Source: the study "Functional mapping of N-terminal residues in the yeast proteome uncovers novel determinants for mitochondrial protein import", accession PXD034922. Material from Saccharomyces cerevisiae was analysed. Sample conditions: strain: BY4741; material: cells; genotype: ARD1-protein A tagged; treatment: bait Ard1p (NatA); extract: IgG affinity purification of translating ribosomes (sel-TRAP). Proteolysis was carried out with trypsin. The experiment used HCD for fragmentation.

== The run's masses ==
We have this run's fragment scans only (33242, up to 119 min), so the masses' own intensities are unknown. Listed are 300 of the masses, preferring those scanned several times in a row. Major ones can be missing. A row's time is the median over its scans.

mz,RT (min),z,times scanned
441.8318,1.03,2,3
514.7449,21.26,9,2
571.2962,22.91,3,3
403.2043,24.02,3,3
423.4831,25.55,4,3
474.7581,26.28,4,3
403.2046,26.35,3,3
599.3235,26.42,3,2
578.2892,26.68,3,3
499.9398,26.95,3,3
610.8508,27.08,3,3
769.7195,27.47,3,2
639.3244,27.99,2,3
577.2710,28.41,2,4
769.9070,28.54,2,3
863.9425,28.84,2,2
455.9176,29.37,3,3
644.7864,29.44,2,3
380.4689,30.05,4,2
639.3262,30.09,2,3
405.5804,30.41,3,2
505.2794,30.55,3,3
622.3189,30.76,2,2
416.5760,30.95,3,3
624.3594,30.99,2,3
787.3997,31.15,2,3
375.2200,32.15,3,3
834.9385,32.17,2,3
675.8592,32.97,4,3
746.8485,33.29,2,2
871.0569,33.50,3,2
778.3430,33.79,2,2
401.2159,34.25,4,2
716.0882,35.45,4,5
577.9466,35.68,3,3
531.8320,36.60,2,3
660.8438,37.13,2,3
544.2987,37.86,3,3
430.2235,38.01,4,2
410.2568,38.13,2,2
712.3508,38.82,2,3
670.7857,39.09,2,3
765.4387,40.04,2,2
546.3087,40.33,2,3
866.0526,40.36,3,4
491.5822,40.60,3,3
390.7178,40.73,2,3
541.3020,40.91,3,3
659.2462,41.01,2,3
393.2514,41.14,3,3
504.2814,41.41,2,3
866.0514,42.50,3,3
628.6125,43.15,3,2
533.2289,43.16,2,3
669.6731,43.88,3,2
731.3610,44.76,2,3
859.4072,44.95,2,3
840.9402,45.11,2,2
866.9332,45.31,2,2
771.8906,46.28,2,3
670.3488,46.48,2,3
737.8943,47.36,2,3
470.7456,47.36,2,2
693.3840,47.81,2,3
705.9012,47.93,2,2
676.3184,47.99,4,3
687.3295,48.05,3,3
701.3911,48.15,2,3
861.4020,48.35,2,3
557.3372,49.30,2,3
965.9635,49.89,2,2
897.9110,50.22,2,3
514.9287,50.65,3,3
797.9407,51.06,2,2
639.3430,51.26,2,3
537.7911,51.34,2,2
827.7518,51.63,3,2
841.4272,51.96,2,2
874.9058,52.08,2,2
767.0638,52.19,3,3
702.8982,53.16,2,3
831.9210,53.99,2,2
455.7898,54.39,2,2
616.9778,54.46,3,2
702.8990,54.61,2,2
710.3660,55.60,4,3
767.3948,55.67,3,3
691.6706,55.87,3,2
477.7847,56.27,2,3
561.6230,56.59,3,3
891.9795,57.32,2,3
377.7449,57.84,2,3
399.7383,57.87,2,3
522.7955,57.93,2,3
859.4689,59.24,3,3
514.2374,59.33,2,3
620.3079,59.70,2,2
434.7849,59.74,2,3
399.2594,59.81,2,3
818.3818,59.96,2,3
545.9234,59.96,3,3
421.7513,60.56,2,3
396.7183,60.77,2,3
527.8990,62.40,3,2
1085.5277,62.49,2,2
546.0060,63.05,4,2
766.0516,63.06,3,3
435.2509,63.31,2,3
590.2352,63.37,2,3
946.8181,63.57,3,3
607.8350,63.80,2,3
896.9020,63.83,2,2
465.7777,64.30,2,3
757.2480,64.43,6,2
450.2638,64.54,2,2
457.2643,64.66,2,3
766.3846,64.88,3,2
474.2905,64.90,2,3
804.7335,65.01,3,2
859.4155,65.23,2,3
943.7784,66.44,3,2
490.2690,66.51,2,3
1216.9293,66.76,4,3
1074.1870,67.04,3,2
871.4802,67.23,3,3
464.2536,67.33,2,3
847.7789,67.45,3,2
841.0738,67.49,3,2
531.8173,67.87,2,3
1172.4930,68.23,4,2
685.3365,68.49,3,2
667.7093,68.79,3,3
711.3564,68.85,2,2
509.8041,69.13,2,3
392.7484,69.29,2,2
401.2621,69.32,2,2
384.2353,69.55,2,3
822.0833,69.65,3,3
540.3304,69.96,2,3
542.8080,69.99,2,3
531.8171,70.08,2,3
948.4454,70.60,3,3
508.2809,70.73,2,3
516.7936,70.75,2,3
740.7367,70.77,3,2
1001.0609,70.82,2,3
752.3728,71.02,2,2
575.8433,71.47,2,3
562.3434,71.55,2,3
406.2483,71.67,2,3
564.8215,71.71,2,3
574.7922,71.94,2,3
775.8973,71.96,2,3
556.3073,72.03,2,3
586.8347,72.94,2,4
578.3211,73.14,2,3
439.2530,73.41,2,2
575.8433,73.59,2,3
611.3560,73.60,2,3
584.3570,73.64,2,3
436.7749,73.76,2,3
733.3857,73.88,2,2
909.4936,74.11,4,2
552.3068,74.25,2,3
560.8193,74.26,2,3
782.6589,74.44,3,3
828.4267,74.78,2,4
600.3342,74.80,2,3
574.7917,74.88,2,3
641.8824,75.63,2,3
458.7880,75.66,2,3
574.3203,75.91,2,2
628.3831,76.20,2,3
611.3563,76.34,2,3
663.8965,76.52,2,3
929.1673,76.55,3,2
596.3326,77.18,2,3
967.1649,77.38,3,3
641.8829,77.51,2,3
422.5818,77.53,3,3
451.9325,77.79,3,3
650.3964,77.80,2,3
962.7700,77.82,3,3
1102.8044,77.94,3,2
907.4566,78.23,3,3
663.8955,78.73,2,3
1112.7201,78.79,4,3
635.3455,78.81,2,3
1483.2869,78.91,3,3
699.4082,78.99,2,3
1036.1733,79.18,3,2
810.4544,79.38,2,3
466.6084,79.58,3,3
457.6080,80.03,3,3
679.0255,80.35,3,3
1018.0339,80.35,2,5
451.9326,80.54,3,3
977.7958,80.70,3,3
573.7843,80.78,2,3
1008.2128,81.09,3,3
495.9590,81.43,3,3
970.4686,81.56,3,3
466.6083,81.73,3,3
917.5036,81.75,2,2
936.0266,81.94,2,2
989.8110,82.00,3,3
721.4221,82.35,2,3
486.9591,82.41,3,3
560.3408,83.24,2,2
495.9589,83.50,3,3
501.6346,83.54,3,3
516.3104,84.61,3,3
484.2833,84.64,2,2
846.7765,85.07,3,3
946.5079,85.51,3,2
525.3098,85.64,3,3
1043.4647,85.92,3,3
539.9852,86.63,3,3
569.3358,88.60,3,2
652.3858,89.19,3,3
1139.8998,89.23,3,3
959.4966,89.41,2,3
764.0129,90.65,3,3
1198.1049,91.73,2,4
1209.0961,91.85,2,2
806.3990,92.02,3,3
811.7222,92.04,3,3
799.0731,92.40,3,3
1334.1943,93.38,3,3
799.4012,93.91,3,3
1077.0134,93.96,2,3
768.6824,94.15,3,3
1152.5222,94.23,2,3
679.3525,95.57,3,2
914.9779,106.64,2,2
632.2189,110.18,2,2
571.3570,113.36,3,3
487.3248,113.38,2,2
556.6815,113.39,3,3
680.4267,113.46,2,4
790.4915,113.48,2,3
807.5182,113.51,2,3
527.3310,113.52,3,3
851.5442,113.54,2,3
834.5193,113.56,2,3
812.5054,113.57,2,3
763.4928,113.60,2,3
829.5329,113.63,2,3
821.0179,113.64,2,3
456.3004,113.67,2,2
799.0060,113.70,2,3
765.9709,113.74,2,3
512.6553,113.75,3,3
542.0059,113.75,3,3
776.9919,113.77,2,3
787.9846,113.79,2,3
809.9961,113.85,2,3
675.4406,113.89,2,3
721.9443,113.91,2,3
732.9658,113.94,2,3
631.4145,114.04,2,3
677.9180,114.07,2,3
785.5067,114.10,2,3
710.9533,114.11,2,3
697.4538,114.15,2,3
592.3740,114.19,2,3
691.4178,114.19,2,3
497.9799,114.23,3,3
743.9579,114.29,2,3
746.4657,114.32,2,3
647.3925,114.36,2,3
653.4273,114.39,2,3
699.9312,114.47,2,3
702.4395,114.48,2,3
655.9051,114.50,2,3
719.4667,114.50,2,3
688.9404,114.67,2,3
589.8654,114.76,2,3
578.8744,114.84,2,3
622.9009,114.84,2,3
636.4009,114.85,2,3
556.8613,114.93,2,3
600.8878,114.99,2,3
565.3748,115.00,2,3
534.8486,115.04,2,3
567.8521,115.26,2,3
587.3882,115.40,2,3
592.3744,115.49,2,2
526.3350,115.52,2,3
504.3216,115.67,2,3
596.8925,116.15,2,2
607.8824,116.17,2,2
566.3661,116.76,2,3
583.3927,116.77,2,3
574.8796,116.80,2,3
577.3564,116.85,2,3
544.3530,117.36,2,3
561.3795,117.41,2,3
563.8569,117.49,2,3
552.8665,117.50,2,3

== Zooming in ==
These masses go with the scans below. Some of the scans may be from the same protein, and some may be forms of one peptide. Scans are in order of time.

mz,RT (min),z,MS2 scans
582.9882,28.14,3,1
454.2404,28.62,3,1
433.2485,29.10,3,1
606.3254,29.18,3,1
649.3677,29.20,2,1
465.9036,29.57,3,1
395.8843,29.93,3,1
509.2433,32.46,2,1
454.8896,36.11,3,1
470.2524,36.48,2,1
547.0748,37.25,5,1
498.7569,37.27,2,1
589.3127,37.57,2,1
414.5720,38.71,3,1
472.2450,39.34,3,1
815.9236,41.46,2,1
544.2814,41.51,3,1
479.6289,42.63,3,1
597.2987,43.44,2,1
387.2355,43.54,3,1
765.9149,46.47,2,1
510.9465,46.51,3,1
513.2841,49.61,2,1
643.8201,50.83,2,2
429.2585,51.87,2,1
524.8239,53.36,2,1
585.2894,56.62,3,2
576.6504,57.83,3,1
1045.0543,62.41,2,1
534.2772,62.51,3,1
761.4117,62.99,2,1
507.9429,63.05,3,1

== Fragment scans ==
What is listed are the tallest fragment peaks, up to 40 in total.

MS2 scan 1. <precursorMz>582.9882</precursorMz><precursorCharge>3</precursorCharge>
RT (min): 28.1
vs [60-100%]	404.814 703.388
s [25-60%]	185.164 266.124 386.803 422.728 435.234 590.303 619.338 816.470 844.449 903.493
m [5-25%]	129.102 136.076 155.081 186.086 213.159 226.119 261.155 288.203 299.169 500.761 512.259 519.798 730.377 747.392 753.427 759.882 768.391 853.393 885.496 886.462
Peak identities: 129.10 y1-H2O, 155.08 int PG, 185.16 int VL-CO, 213.16 int VL, 226.12 int PQ, 261.16 y2, 266.12 b3, 299.17 int AIN, 422.73 y8^2+, 590.30 b7, 619.34 y6, 703.39 b8, 730.38 y7-NH3, 747.39 y7, 816.47 b9, 844.45 y8, 885.50 b10-H2O, 903.49 b10
Ranked matches:
- GAHPGAVLLSPQSSAINK [90%]
From: RNA-binding protein VTS1 (VTS1, Q08831)

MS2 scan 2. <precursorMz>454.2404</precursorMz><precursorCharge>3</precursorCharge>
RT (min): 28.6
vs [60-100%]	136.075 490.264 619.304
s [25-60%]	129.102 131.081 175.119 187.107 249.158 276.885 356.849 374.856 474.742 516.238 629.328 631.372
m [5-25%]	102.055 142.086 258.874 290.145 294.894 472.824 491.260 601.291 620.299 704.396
Peak identities: 102.06 Imm-E, 131.08 a2, 175.12 y1, 290.15 y2, 490.26 y4, 516.24 b5, 601.29 y5-H2O, 619.30 y5, 629.33 b6
Ranked matches:
- SANKDIIESLDR [99%]
From: General negative regulator of transcription subunit 1 (CDC39, P25655)

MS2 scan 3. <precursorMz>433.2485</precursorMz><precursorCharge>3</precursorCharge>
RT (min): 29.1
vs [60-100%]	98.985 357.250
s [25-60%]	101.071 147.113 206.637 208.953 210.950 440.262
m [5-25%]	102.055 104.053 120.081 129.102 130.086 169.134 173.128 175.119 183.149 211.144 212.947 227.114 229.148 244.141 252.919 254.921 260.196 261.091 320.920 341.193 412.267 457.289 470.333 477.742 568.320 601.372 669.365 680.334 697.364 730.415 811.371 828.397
Peak identities: 101.07 Imm-Q, 102.06 Imm-E, 104.05 Imm-M, 129.10 y1-H2O, 130.09 y1-NH3, 147.11 y1, 183.15 int IP-CO, 211.14 int IP, 227.11 b2-NH3, 244.14 b2, 260.20 y2, 261.09 int EM, 341.19 b3, 357.25 y3, 412.27 a4, 440.26 b4, 470.33 y4, 568.32 b5, 601.37 y5, 669.37 a6, 680.33 b6-NH3, 697.36 b6, 730.42 y6, 811.37 b7-NH3, 828.40 b7
Ranked matches:
- SRPVQEMIPLK [99%]
From: General negative regulator of transcription subunit 1 (CDC39, P25655)

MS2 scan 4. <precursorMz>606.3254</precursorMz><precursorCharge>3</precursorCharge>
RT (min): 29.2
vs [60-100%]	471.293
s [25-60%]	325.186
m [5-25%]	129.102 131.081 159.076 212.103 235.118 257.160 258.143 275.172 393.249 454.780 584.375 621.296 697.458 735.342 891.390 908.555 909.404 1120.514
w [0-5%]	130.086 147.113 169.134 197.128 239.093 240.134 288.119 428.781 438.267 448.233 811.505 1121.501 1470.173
Peak identities: 129.10 y1-H2O, 130.09 y1-NH3, 131.08 a2, 147.11 y1, 159.08 b2, 169.13 int PV-CO, 197.13 int PV, 212.10 int PN, 235.12 int PH, 257.16 y2-H2O, 258.14 y2-NH3, 275.17 y2, 288.12 b3, 325.19 int PNL, 448.23 int PHVN, 454.78 y8^2+, 471.29 y4, 584.38 y5, 621.30 b6, 697.46 y6, 735.34 b7, 811.51 y7, 891.39 b9-H2O, 908.56 y8, 909.40 b9, 1120.51 b11
Ranked matches:
- SAEPHVNSSPNLIPVQK [99%]
From: RNA-binding protein VTS1 (VTS1, Q08831)

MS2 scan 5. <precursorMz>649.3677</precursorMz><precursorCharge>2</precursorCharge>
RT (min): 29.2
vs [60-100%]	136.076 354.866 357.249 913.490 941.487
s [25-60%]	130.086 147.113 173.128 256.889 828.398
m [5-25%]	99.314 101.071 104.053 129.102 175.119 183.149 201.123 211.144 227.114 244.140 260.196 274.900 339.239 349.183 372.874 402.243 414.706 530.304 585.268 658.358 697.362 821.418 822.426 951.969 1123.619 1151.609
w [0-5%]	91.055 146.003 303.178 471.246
Same neutral mass as scan 3, in a different charge state and at about the same time. Shared peaks include scan 3's b2, b6, b7, y1, y2 and y3.
Peak identities: 101.07 Imm-Q, 104.05 Imm-M, 129.10 y1-H2O, 130.09 y1-NH3, 147.11 y1, 183.15 int IP-CO, 211.14 int IP, 227.11 b2-NH3, 244.14 b2, 260.20 y2, 339.24 y3-H2O, 349.18 b6^2+, 357.25 y3, 414.71 b7^2+, 471.25 b8^2+, 585.27 int PVQEM, 697.36 b6, 828.40 b7, 913.49 a8, 941.49 b8, 1123.62 a10, 1151.61 b10
Ranked matches:
- SRPVQEMIPLK [99%]
From: General negative regulator of transcription subunit 1 (CDC39, P25655)

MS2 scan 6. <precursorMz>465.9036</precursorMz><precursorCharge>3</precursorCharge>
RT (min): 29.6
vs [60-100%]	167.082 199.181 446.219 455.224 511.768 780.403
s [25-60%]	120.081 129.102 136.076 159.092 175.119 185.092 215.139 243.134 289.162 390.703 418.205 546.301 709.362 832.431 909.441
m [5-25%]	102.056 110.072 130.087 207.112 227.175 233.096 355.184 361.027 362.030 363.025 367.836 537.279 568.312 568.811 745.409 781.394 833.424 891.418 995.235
Peak identities: 102.06 a1, 136.08 Imm-Y, 175.12 y1, 199.18 int LI-CO, 215.14 int IE-CO, 227.18 int LI, 233.10 a2, 243.13 int IE, 289.16 y2, 355.18 y5^2+, 390.70 y6^2+, 418.21 y3, 446.22 y7-H2O^2+, 455.22 y7^2+, 511.77 y8^2+, 546.30 y4, 568.31 y9^2+, 568.81 y9^2+ 13C, 709.36 y5, 780.40 y6, 909.44 y7
Ranked matches:
- EMLIEAYKENR [99%]
From: General negative regulator of transcription subunit 1 (CDC39, P25655)

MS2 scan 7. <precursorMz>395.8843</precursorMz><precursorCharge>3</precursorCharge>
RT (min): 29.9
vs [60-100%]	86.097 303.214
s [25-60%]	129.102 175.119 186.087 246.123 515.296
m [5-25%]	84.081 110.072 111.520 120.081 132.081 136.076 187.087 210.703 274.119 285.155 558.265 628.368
Peak identities: 84.08 Imm-K-NH3, 86.10 Imm-L/I, 175.12 y1, 186.09 int AN, 246.12 a2, 274.12 b2, 285.16 int ANV, 303.21 y2, 515.30 y4, 558.27 b5, 628.37 y5
Ranked matches:
- SWANVIPDKR [99%]
From: Glutamate synthase [NADH] (GLT1, Q12680)

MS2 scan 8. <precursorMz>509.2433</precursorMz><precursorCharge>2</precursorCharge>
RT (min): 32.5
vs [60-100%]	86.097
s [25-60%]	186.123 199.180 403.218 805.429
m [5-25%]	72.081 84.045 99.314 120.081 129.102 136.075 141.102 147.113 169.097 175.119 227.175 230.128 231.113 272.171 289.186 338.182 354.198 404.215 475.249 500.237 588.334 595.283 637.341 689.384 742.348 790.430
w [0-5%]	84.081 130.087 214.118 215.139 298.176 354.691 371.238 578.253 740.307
Peak identities: 84.05 Imm-E-H2O, 120.08 Imm-F, 136.08 Imm-Y, 175.12 y1, 338.18 y2, 500.24 p-H2O^2+, 578.25 y4-NH3, 595.28 y4, 742.35 y5
Ranked matches:
- QFFQEYR [90%]
From: Serine/threonine-protein kinase KIN3 (KIN3, P22209)

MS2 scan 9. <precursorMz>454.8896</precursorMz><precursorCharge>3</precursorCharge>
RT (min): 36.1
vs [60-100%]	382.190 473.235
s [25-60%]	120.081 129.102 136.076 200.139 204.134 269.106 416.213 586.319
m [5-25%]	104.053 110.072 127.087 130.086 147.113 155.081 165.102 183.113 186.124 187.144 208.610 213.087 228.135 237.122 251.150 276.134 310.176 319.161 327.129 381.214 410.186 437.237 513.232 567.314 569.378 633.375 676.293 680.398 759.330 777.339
Peak identities: 104.05 Imm-M, 110.07 Imm-H, 127.09 int GP-CO, 129.10 y1-H2O, 130.09 y1-NH3, 136.08 Imm-Y, 147.11 y1, 155.08 int GP, 186.12 y2-H2O, 204.13 y2, 208.61 y4^2+, 213.09 int PD, 237.12 y5^2+, 251.15 int HL, 269.11 b2, 319.16 y3, 327.13 int GPDG, 382.19 b3, 416.21 y4, 473.24 y5, 513.23 b4, 586.32 y6, 676.29 b5, 759.33 b6-H2O, 777.34 b6
Ranked matches:
- MHLMYTLGPDGK [99%]
From: H/ACA ribonucleoprotein complex subunit NOP10 (NOP10, Q6Q547)

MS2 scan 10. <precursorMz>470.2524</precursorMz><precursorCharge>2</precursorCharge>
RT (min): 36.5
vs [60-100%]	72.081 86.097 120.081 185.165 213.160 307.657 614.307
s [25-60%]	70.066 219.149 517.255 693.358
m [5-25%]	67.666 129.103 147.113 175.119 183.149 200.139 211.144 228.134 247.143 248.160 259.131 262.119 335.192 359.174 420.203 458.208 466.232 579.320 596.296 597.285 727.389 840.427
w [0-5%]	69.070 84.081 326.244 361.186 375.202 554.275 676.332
Peak identities: 72.08 Imm-V, 84.08 Imm-K-NH3, 86.10 Imm-L/I, 120.08 Imm-F, 129.10 y1-H2O, 147.11 y1, 200.14 int NL-CO, 219.15 a2, 228.13 int NL, 247.14 b2, 248.16 y2, 262.12 int FN, 335.19 y3, 359.17 int NLM, 361.19 b3, 375.20 int FNL, 466.23 y4, 579.32 y5, 676.33 y6-NH3, 693.36 y6, 840.43 y7
Ranked matches:
- VFNLMSTK [99%]
From: General negative regulator of transcription subunit 1 (CDC39, P25655)

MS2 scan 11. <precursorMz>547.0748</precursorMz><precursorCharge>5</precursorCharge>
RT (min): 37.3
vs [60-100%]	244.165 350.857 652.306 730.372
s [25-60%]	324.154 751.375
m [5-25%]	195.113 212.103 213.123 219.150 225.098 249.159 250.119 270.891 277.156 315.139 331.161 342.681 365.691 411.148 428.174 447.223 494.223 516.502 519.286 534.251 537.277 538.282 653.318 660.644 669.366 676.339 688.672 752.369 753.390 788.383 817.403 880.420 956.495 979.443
Peak identities: 244.17 y2, 519.29 y4, 538.28 b5-NH3, 669.37 b6, 676.34 y12^2+, 753.39 y6, 788.38 y14^2+
Ranked matches:
- KLPSENPNYLSHSLSSSHSFFQPK [90%]
From: RNA-binding protein VTS1 (VTS1, Q08831)

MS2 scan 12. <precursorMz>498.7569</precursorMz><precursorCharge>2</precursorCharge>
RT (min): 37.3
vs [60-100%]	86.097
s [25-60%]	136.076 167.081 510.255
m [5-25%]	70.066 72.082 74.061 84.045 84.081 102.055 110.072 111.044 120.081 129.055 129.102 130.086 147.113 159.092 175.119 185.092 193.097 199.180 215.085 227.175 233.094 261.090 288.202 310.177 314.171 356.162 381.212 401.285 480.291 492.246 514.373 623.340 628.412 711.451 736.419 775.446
Against scan 6, the neutral mass is about 399.19 Da lighter. Shifted by that mass: that scan's y4 to 147.11 (y1 here), y5 to 310.18 (y2 here), y6 to 381.21 (y3 here), y7 to 510.26 (y4 here).
Peak identities: 84.05 Imm-E-H2O, 84.08 Imm-K-NH3, 86.10 Imm-L/I, 102.06 a1, 129.10 y1-H2O, 130.09 y1-NH3, 136.08 Imm-Y, 147.11 y1, 199.18 int LI-CO, 227.18 int LI, 233.09 a2, 261.09 b2, 310.18 y2, 314.17 int IEA, 356.16 b3-H2O, 381.21 y3, 492.25 y4-H2O, 510.26 y4, 623.34 y5, 736.42 y6
Ranked matches:
- EMLIEAYK [99%]
From: General negative regulator of transcription subunit 1 (CDC39, P25655)

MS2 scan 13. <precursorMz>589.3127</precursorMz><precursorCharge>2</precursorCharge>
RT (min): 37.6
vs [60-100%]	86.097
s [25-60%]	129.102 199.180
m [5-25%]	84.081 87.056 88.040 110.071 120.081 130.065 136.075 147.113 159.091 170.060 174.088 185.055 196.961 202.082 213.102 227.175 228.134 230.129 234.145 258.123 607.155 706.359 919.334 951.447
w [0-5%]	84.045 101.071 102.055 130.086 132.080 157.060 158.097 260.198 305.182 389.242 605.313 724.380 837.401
Peak identities: 84.05 Imm-E-H2O, 84.08 Imm-K-NH3, 86.10 Imm-L/I, 87.06 Imm-N, 88.04 Imm-D, 102.06 Imm-E, 129.10 y1-H2O, 130.09 y1-NH3, 147.11 y1, 199.18 a2, 227.18 b2, 228.13 int LN, 260.20 y2, 389.24 y3, 605.31 y5, 706.36 y6, 837.40 y7, 951.45 y8
Ranked matches:
- LLNMTTDEIK [99%]
From: E3 ubiquitin-protein ligase HUL5 (HUL5, P53119)

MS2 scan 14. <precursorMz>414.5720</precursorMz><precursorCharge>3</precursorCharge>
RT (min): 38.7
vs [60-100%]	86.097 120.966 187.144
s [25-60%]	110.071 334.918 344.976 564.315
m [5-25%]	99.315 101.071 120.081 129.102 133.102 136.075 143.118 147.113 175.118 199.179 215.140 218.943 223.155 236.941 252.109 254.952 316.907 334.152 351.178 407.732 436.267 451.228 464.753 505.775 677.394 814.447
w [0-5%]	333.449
Peak identities: 86.10 Imm-L/I, 110.07 Imm-H, 120.08 Imm-F, 175.12 y1, 187.14 a2, 215.14 b2, 252.11 int NH, 351.18 int VNH, 407.73 y6^2+, 451.23 y3, 464.75 y7^2+, 505.78 y8-NH3^2+, 564.32 y4, 677.39 y5, 814.45 y6
Ranked matches:
- TLVNHILFER [99%]
From: Inhibitory regulator protein IRA2 (IRA2, P19158)

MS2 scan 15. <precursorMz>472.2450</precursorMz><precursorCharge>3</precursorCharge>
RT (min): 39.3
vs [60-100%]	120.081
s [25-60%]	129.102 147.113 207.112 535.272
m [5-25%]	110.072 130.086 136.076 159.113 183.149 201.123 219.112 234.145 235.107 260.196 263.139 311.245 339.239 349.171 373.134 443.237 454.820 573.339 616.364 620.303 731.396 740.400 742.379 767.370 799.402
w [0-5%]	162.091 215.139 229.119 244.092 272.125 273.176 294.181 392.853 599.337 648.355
Peak identities: 120.08 Imm-F, 129.10 y1-H2O, 130.09 y1-NH3, 136.08 Imm-Y, 147.11 y1, 201.12 int LS, 234.15 y2, 349.17 y3, 535.27 y5, 620.30 b6, 648.36 y6, 767.37 b7
Ranked matches:
- KGVGYDFLSVDSK [99%]
From: General negative regulator of transcription subunit 1 (CDC39, P25655)

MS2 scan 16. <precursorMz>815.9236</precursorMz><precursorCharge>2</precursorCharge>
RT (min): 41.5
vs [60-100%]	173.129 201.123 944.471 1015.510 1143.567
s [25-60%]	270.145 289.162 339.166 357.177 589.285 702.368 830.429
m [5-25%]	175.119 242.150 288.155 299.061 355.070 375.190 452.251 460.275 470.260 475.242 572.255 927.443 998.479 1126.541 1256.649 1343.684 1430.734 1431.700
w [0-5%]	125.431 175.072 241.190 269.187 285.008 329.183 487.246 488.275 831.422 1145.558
Peak identities: 173.13 a2, 175.07 int SS, 175.12 y1, 201.12 b2, 242.15 int LQ, 270.15 b3-H2O, 288.16 b3, 289.16 y2, 329.18 int SLQ, 357.18 b4-H2O, 375.19 b4, 460.28 a5, 470.26 b5-H2O, 475.24 y3, 488.28 b5, 572.26 y4-NH3, 589.29 y4, 702.37 y5, 830.43 y6, 927.44 y7-NH3, 944.47 y7, 998.48 y8-NH3, 1015.51 y8, 1126.54 y9-NH3, 1143.57 y9, 1256.65 y10, 1343.68 y11
Ranked matches:
- SISSLQANQINWNR [90%]
From: General negative regulator of transcription subunit 1 (CDC39, P25655)

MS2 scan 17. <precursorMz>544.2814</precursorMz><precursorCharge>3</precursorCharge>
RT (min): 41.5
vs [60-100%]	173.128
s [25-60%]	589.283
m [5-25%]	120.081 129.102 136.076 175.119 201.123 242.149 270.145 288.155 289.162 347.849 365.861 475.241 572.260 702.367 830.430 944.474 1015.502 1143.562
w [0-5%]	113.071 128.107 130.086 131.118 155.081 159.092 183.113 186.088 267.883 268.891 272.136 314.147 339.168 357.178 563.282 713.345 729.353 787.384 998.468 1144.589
Same neutral mass as scan 16, in a different charge state and at about the same time. The peaks in common include that scan's y2, y3, y4, y5, y6, y7, y8 and y9.
Peak identities: 159.09 Imm-W, 173.13 a2, 175.12 y1, 183.11 b2-H2O, 186.09 int AN, 201.12 b2, 242.15 int LQ, 270.15 b3-H2O, 272.14 y2-NH3, 288.16 b3, 289.16 y2, 314.15 int QAN, 357.18 b4-H2O, 475.24 y3, 572.26 y4-NH3, 589.28 y4, 702.37 y5, 830.43 y6, 944.47 y7, 998.47 y8-NH3, 1015.50 y8, 1143.56 y9
Ranked matches:
- SISSLQANQINWNR [99%]
From: General negative regulator of transcription subunit 1 (CDC39, P25655)

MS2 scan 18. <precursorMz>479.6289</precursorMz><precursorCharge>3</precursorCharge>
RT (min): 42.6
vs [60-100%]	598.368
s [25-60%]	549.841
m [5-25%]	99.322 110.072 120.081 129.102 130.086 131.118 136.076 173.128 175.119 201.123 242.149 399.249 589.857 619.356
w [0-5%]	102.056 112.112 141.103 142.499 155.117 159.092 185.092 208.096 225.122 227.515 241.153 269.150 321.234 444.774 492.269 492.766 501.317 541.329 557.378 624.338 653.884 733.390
Peak identities: 136.08 Imm-Y, 175.12 y1, 225.12 b2-NH3, 242.15 b2, 399.25 y10^3+, 444.77 y7^2+, 501.32 y8^2+, 541.33 y9-NH3^2+, 549.84 y9^2+, 589.86 y10-NH3^2+, 598.37 y10^2+, 619.36 y5, 653.88 y11-NH3^2+
Ranked matches:
- IQPPLLRPLAYR [99%]
From: DNA polymerase epsilon subunit B (DPB2, P24482)

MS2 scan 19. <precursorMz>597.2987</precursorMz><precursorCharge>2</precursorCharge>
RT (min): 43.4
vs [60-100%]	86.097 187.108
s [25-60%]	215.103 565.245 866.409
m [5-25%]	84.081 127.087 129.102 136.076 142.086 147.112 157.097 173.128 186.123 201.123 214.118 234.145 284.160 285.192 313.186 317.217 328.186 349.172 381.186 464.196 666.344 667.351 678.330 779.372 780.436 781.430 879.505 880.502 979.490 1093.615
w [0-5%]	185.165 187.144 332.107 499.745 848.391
Peak identities: 84.08 Imm-K-NH3, 86.10 Imm-L/I, 129.10 y1-H2O, 147.11 y1, 173.13 int IS-CO, 187.11 a2, 201.12 int IS, 215.10 b2, 234.15 y2, 328.19 b3, 332.11 int TDD, 349.17 y3, 381.19 y7-H2O^2+, 464.20 y4, 565.25 y5, 678.33 y6, 779.37 y7, 848.39 y8-H2O, 866.41 y8, 979.49 y9
Ranked matches:
- DVISTITDDSK [99%]
From: General negative regulator of transcription subunit 1 (CDC39, P25655)

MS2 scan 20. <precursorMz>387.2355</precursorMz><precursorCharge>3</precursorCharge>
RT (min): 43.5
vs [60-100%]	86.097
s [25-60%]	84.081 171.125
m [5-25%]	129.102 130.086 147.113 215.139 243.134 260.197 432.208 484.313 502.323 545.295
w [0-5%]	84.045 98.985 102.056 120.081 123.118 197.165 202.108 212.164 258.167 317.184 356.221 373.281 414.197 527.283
Peak identities: 84.05 Imm-E-H2O, 84.08 Imm-K-NH3, 86.10 Imm-L/I, 102.06 Imm-E, 129.10 y1-H2O, 130.09 y1-NH3, 147.11 y1, 215.14 int IE-CO, 243.13 int IE, 260.20 y2, 317.18 b3, 356.22 int LIE, 373.28 y3, 414.20 b4-H2O, 432.21 b4, 484.31 y4-H2O, 502.32 y4, 527.28 b5-H2O, 545.30 b5
Ranked matches:
- KSTDLIELLK [99%]
From: General negative regulator of transcription subunit 1 (CDC39, P25655)

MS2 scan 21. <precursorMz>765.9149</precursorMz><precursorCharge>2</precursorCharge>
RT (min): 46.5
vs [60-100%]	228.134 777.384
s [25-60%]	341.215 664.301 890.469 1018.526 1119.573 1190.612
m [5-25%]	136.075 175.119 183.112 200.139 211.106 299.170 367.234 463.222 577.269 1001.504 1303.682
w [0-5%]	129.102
Peak identities: 175.12 y1, 200.14 a2, 211.11 b2-NH3, 228.13 b2, 299.17 int NLA, 341.22 b3, 463.22 y4, 577.27 y5, 664.30 y6, 777.38 y7, 890.47 y8, 1001.50 y9-NH3, 1018.53 y9, 1119.57 y10, 1190.61 y11
Ranked matches:
- LNLATQILSNSSNR [99%]
From: ER-localized J domain-containing protein 5 (ERJ5, P43613)

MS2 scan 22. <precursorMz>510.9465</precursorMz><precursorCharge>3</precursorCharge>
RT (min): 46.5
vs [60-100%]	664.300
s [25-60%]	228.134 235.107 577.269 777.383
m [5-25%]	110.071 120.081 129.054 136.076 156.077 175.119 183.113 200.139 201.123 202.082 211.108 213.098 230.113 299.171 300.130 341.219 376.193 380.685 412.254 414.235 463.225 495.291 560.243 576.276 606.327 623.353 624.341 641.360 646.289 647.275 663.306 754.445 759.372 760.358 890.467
Same neutral mass as scan 21, in a different charge state and at about the same time. The peaks in common include that scan's b2, b3, y1, y4, y5, y6, y7 and y8.
Peak identities: 175.12 y1, 183.11 int LS-H2O, 200.14 a2, 201.12 int LS, 202.08 int SN, 211.11 b2-NH3, 228.13 b2, 230.11 int TQ, 299.17 int NLA, 341.22 b3, 376.19 y3, 380.69 y7-NH3^2+, 412.25 b4, 414.24 int LATQ, 463.23 y4, 495.29 b5-H2O, 560.24 y5-NH3, 577.27 y5, 623.35 b6-H2O, 641.36 b6, 646.29 y6-H2O, 647.28 y6-NH3, 664.30 y6, 754.45 b7, 759.37 y7-H2O, 760.36 y7-NH3, 777.38 y7, 890.47 y8
Ranked matches:
- LNLATQILSNSSNR [99%]
From: ER-localized J domain-containing protein 5 (ERJ5, P43613)

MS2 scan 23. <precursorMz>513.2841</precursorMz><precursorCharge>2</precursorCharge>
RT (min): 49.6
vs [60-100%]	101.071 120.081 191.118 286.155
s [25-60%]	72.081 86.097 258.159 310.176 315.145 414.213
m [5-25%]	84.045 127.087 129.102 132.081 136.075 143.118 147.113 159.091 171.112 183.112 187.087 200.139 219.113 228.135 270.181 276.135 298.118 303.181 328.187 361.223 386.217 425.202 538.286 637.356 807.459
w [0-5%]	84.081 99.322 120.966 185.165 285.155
Peak identities: 72.08 Imm-V, 84.08 Imm-K-NH3, 86.10 Imm-L/I, 120.08 Imm-F, 129.10 y1-H2O, 136.08 Imm-Y, 143.12 int GI-CO, 147.11 y1, 171.11 int GI, 191.12 a2, 219.11 b2, 270.18 int GIV, 276.14 b3, 310.18 y2, 328.19 int VID, 425.20 y3, 538.29 y4, 637.36 y5, 807.46 y7
Ranked matches:
- AFGIVIDYK [90%]
From: RNA-binding protein VTS1 (VTS1, Q08831)

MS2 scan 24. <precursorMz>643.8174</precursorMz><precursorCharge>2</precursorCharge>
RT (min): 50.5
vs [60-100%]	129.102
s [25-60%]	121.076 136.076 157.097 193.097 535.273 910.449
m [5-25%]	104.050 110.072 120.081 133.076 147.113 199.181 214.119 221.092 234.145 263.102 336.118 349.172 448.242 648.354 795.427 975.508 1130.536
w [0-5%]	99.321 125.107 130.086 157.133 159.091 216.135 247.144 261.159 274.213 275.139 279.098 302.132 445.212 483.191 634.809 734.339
Against scan 15, the neutral mass is about 128.09 Da lighter. Shared peaks include scan 15's y1, y2, y3, y5 and y6.
Peak identities: 120.08 Imm-F, 129.10 a2, 130.09 y1-NH3, 136.08 Imm-Y, 147.11 y1, 157.10 b2, 193.10 int GY-CO, 214.12 b3, 216.14 y2-H2O, 221.09 int GY, 234.15 y2, 261.16 int FL, 263.10 int DF, 279.10 int YD, 302.13 int SVD, 336.12 int GYD, 349.17 y3, 448.24 y4, 483.19 int GYDF, 535.27 y5, 634.81 p-H2O^2+, 648.35 y6, 795.43 y7, 910.45 y8, 1130.54 y10
Ranked matches:
- GVGYDFLSVDSK [99%]
From: General negative regulator of transcription subunit 1 (CDC39, P25655)

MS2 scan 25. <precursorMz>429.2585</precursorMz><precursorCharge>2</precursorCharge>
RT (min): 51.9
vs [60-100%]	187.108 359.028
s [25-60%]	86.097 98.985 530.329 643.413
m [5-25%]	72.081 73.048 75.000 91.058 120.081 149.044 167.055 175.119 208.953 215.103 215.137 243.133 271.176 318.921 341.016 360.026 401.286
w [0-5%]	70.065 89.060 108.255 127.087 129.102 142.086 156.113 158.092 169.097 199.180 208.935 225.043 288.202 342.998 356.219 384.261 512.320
Peak identities: 72.08 Imm-V, 86.10 Imm-L/I, 158.09 y1-NH3, 175.12 y1, 187.11 a2, 215.10 b2, 215.14 int IE-CO, 243.13 int IE, 271.18 y2-NH3, 288.20 y2, 356.22 int IEL, 384.26 y3-NH3, 401.29 y3, 512.32 y4-H2O, 530.33 y4, 643.41 y5
Ranked matches:
- DVIELLR [99%]
From: General negative regulator of transcription subunit 1 (CDC39, P25655)

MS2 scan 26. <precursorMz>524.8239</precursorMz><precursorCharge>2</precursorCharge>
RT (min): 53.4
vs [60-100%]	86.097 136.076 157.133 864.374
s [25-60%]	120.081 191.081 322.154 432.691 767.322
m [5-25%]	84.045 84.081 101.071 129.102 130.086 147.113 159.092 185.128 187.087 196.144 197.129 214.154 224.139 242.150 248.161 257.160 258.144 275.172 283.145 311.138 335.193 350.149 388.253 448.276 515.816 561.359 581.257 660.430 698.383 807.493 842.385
Peak identities: 84.05 Imm-Q-NH3, 84.08 Imm-K-NH3, 86.10 Imm-L/I, 101.07 a1, 120.08 Imm-F, 129.10 y1-H2O, 130.09 y1-NH3, 147.11 y1, 214.15 a2, 224.14 b2-H2O, 242.15 b2, 248.16 y2, 335.19 y3, 448.28 y4, 515.82 p-H2O^2+, 561.36 y5, 660.43 y6, 807.49 y7
Ranked matches:
- QLFVLLSTK [99%]
From: General negative regulator of transcription subunit 1 (CDC39, P25655)

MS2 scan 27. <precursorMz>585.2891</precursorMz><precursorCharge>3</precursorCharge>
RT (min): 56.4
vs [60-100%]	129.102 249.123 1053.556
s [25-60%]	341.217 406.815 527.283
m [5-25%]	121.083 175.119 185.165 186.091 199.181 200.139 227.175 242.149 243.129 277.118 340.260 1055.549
Peak identities: -
Ranked matches: unidentified

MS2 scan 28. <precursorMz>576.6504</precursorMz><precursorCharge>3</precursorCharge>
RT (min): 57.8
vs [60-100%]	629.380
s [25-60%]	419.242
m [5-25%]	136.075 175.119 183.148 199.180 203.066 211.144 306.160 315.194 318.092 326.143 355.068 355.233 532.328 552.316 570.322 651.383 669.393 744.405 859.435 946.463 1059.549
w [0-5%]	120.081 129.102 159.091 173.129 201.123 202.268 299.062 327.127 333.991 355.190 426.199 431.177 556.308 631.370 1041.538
Peak identities: 173.13 int TV-CO, 175.12 y1, 183.15 int PI-CO, 199.18 a2, 201.12 int TV, 203.07 int SD, 211.14 int PI, 306.16 y2, 315.19 y5^2+, 318.09 int SDD, 355.23 b3, 419.24 y3, 431.18 int LSDD, 532.33 y4, 552.32 b5-H2O, 570.32 b5, 629.38 y5, 651.38 b6-H2O, 669.39 b6, 744.41 y6, 859.44 y7, 946.46 y8, 1041.54 y9-H2O, 1059.55 y9
Ranked matches:
- LIQNTVLSDDPILMR [99%]
From: General negative regulator of transcription subunit 1 (CDC39, P25655)

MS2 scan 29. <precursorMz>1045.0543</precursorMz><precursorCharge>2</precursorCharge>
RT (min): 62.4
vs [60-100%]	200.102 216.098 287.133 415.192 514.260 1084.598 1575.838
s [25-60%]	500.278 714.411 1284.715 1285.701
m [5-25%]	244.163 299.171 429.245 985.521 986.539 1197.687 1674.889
Peak identities: 200.10 int QA, 216.10 b2, 244.16 y2, 287.13 b3, 299.17 int AQV, 415.19 b4, 429.25 y4, 500.28 y5, 514.26 b5, 714.41 y7, 985.52 y10, 1084.60 y11, 1197.69 y12, 1284.72 y13, 1575.84 y15, 1674.89 y16
Ranked matches:
- SQAQVYQSIVEAATLANAPK [99%]
From: General negative regulator of transcription subunit 1 (CDC39, P25655)

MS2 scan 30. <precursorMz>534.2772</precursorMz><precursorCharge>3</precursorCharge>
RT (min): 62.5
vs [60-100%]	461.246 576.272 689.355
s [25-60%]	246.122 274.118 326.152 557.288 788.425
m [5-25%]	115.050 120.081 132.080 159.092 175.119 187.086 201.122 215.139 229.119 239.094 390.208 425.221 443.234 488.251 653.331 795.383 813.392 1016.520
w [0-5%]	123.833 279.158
Peak identities: 159.09 Imm-W, 175.12 y1, 201.12 int LD-CO, 215.14 int LT, 229.12 int LD, 246.12 a2, 274.12 b2, 326.15 int PPM, 390.21 y3, 425.22 int PPMV, 443.23 y4-H2O, 461.25 y4, 488.25 b4, 557.29 y10^2+, 576.27 y5, 653.33 int PPMVLD, 689.36 y6, 788.43 y7, 795.38 b7-H2O, 813.39 b7, 1016.52 y9
Ranked matches:
- SWLTPPMVLDATNR [99%]
From: General negative regulator of transcription subunit 1 (CDC39, P25655)

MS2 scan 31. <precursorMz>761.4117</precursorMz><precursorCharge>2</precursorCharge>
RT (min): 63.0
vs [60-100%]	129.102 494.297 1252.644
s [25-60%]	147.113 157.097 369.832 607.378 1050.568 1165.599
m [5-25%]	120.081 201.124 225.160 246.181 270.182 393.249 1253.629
Peak identities: 120.08 Imm-F, 129.10 a2, 147.11 y1, 157.10 b2, 201.12 int IS, 246.18 y2, 270.18 b3, 393.25 y3, 494.30 y4, 607.38 y5, 1165.60 y10, 1252.64 y11
Ranked matches:
- GVISDTDNLLTFVK [99%]
From: General negative regulator of transcription subunit 1 (CDC39, P25655)

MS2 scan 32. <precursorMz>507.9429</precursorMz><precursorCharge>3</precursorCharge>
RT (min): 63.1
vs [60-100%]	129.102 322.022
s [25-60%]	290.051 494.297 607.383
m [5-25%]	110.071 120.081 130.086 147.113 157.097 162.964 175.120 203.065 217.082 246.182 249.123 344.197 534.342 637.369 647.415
The same neutral mass as scan 31, in a different charge state and at about the same time. Recurring here: that scan's b2, y1, y2, y4 and y5.
Peak identities: 120.08 Imm-F, 129.10 a2, 130.09 y1-NH3, 147.11 y1, 157.10 b2, 203.07 int SD, 217.08 int DT, 246.18 y2, 249.12 int TF, 494.30 y4, 607.38 y5
Ranked matches:
- GVISDTDNLLTFVK [90%]
From: General negative regulator of transcription subunit 1 (CDC39, P25655)

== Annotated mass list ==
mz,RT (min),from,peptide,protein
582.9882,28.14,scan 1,GAHPGAVLLSPQSSAINK,VTS1
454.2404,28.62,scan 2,SANKDIIESLDR,CDC39
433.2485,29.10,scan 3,SRPVQEMIPLK,CDC39
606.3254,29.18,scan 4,SAEPHVNSSPNLIPVQK,VTS1
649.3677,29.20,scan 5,SRPVQEMIPLK,CDC39
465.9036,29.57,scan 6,EMLIEAYKENR,CDC39
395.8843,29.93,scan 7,SWANVIPDKR,GLT1
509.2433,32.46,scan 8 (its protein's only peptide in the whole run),QFFQEYR,KIN3 (rests on one peptide)
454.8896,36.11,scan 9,MHLMYTLGPDGK,NOP10
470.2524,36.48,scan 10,VFNLMSTK,CDC39
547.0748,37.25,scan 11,KLPSENPNYLSHSLSSSHSFFQPK,VTS1
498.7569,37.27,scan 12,EMLIEAYK,CDC39
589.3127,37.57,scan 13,LLNMTTDEIK,HUL5
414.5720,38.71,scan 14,TLVNHILFER,IRA2
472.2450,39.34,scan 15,KGVGYDFLSVDSK,CDC39
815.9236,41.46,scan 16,SISSLQANQINWNR,CDC39
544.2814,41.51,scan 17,SISSLQANQINWNR,CDC39
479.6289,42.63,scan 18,IQPPLLRPLAYR,DPB2
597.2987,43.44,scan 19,DVISTITDDSK,CDC39
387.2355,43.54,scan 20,KSTDLIELLK,CDC39
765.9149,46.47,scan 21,LNLATQILSNSSNR,ERJ5
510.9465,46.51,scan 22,LNLATQILSNSSNR,ERJ5
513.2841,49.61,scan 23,AFGIVIDYK,VTS1
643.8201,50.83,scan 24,GVGYDFLSVDSK,CDC39
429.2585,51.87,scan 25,DVIELLR,CDC39
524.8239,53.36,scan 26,QLFVLLSTK,CDC39
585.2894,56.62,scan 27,unassigned,-
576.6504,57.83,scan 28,LIQNTVLSDDPILMR,CDC39
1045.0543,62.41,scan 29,SQAQVYQSIVEAATLANAPK,CDC39
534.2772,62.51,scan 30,SWLTPPMVLDATNR,CDC39
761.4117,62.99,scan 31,GVISDTDNLLTFVK,CDC39
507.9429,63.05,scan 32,GVISDTDNLLTFVK,CDC39

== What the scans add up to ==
- Scans 1, 4, 11 and 23: 4 peptides of RNA-binding protein VTS1 (VTS1, Q08831). These scans cover residues 21-38, 311-327, 339-362 and 505-513 of its 523 residues.
- Scans 2, 3, 5, 6, 10, 12, 15, 16, 17, 19, 20, 24, 25, 26, 28, 29, 30, 31 and 32: 16 peptides of General negative regulator of transcription subunit 1 (CDC39, P25655). These scans cover residues 104-113, 140-151, 223-236, 243-264, 429-439, 617-623, 733-752, 755-765, 862-870, 907-917, 1513-1527, 1604-1617 and 1921-1933 of its 2108 residues.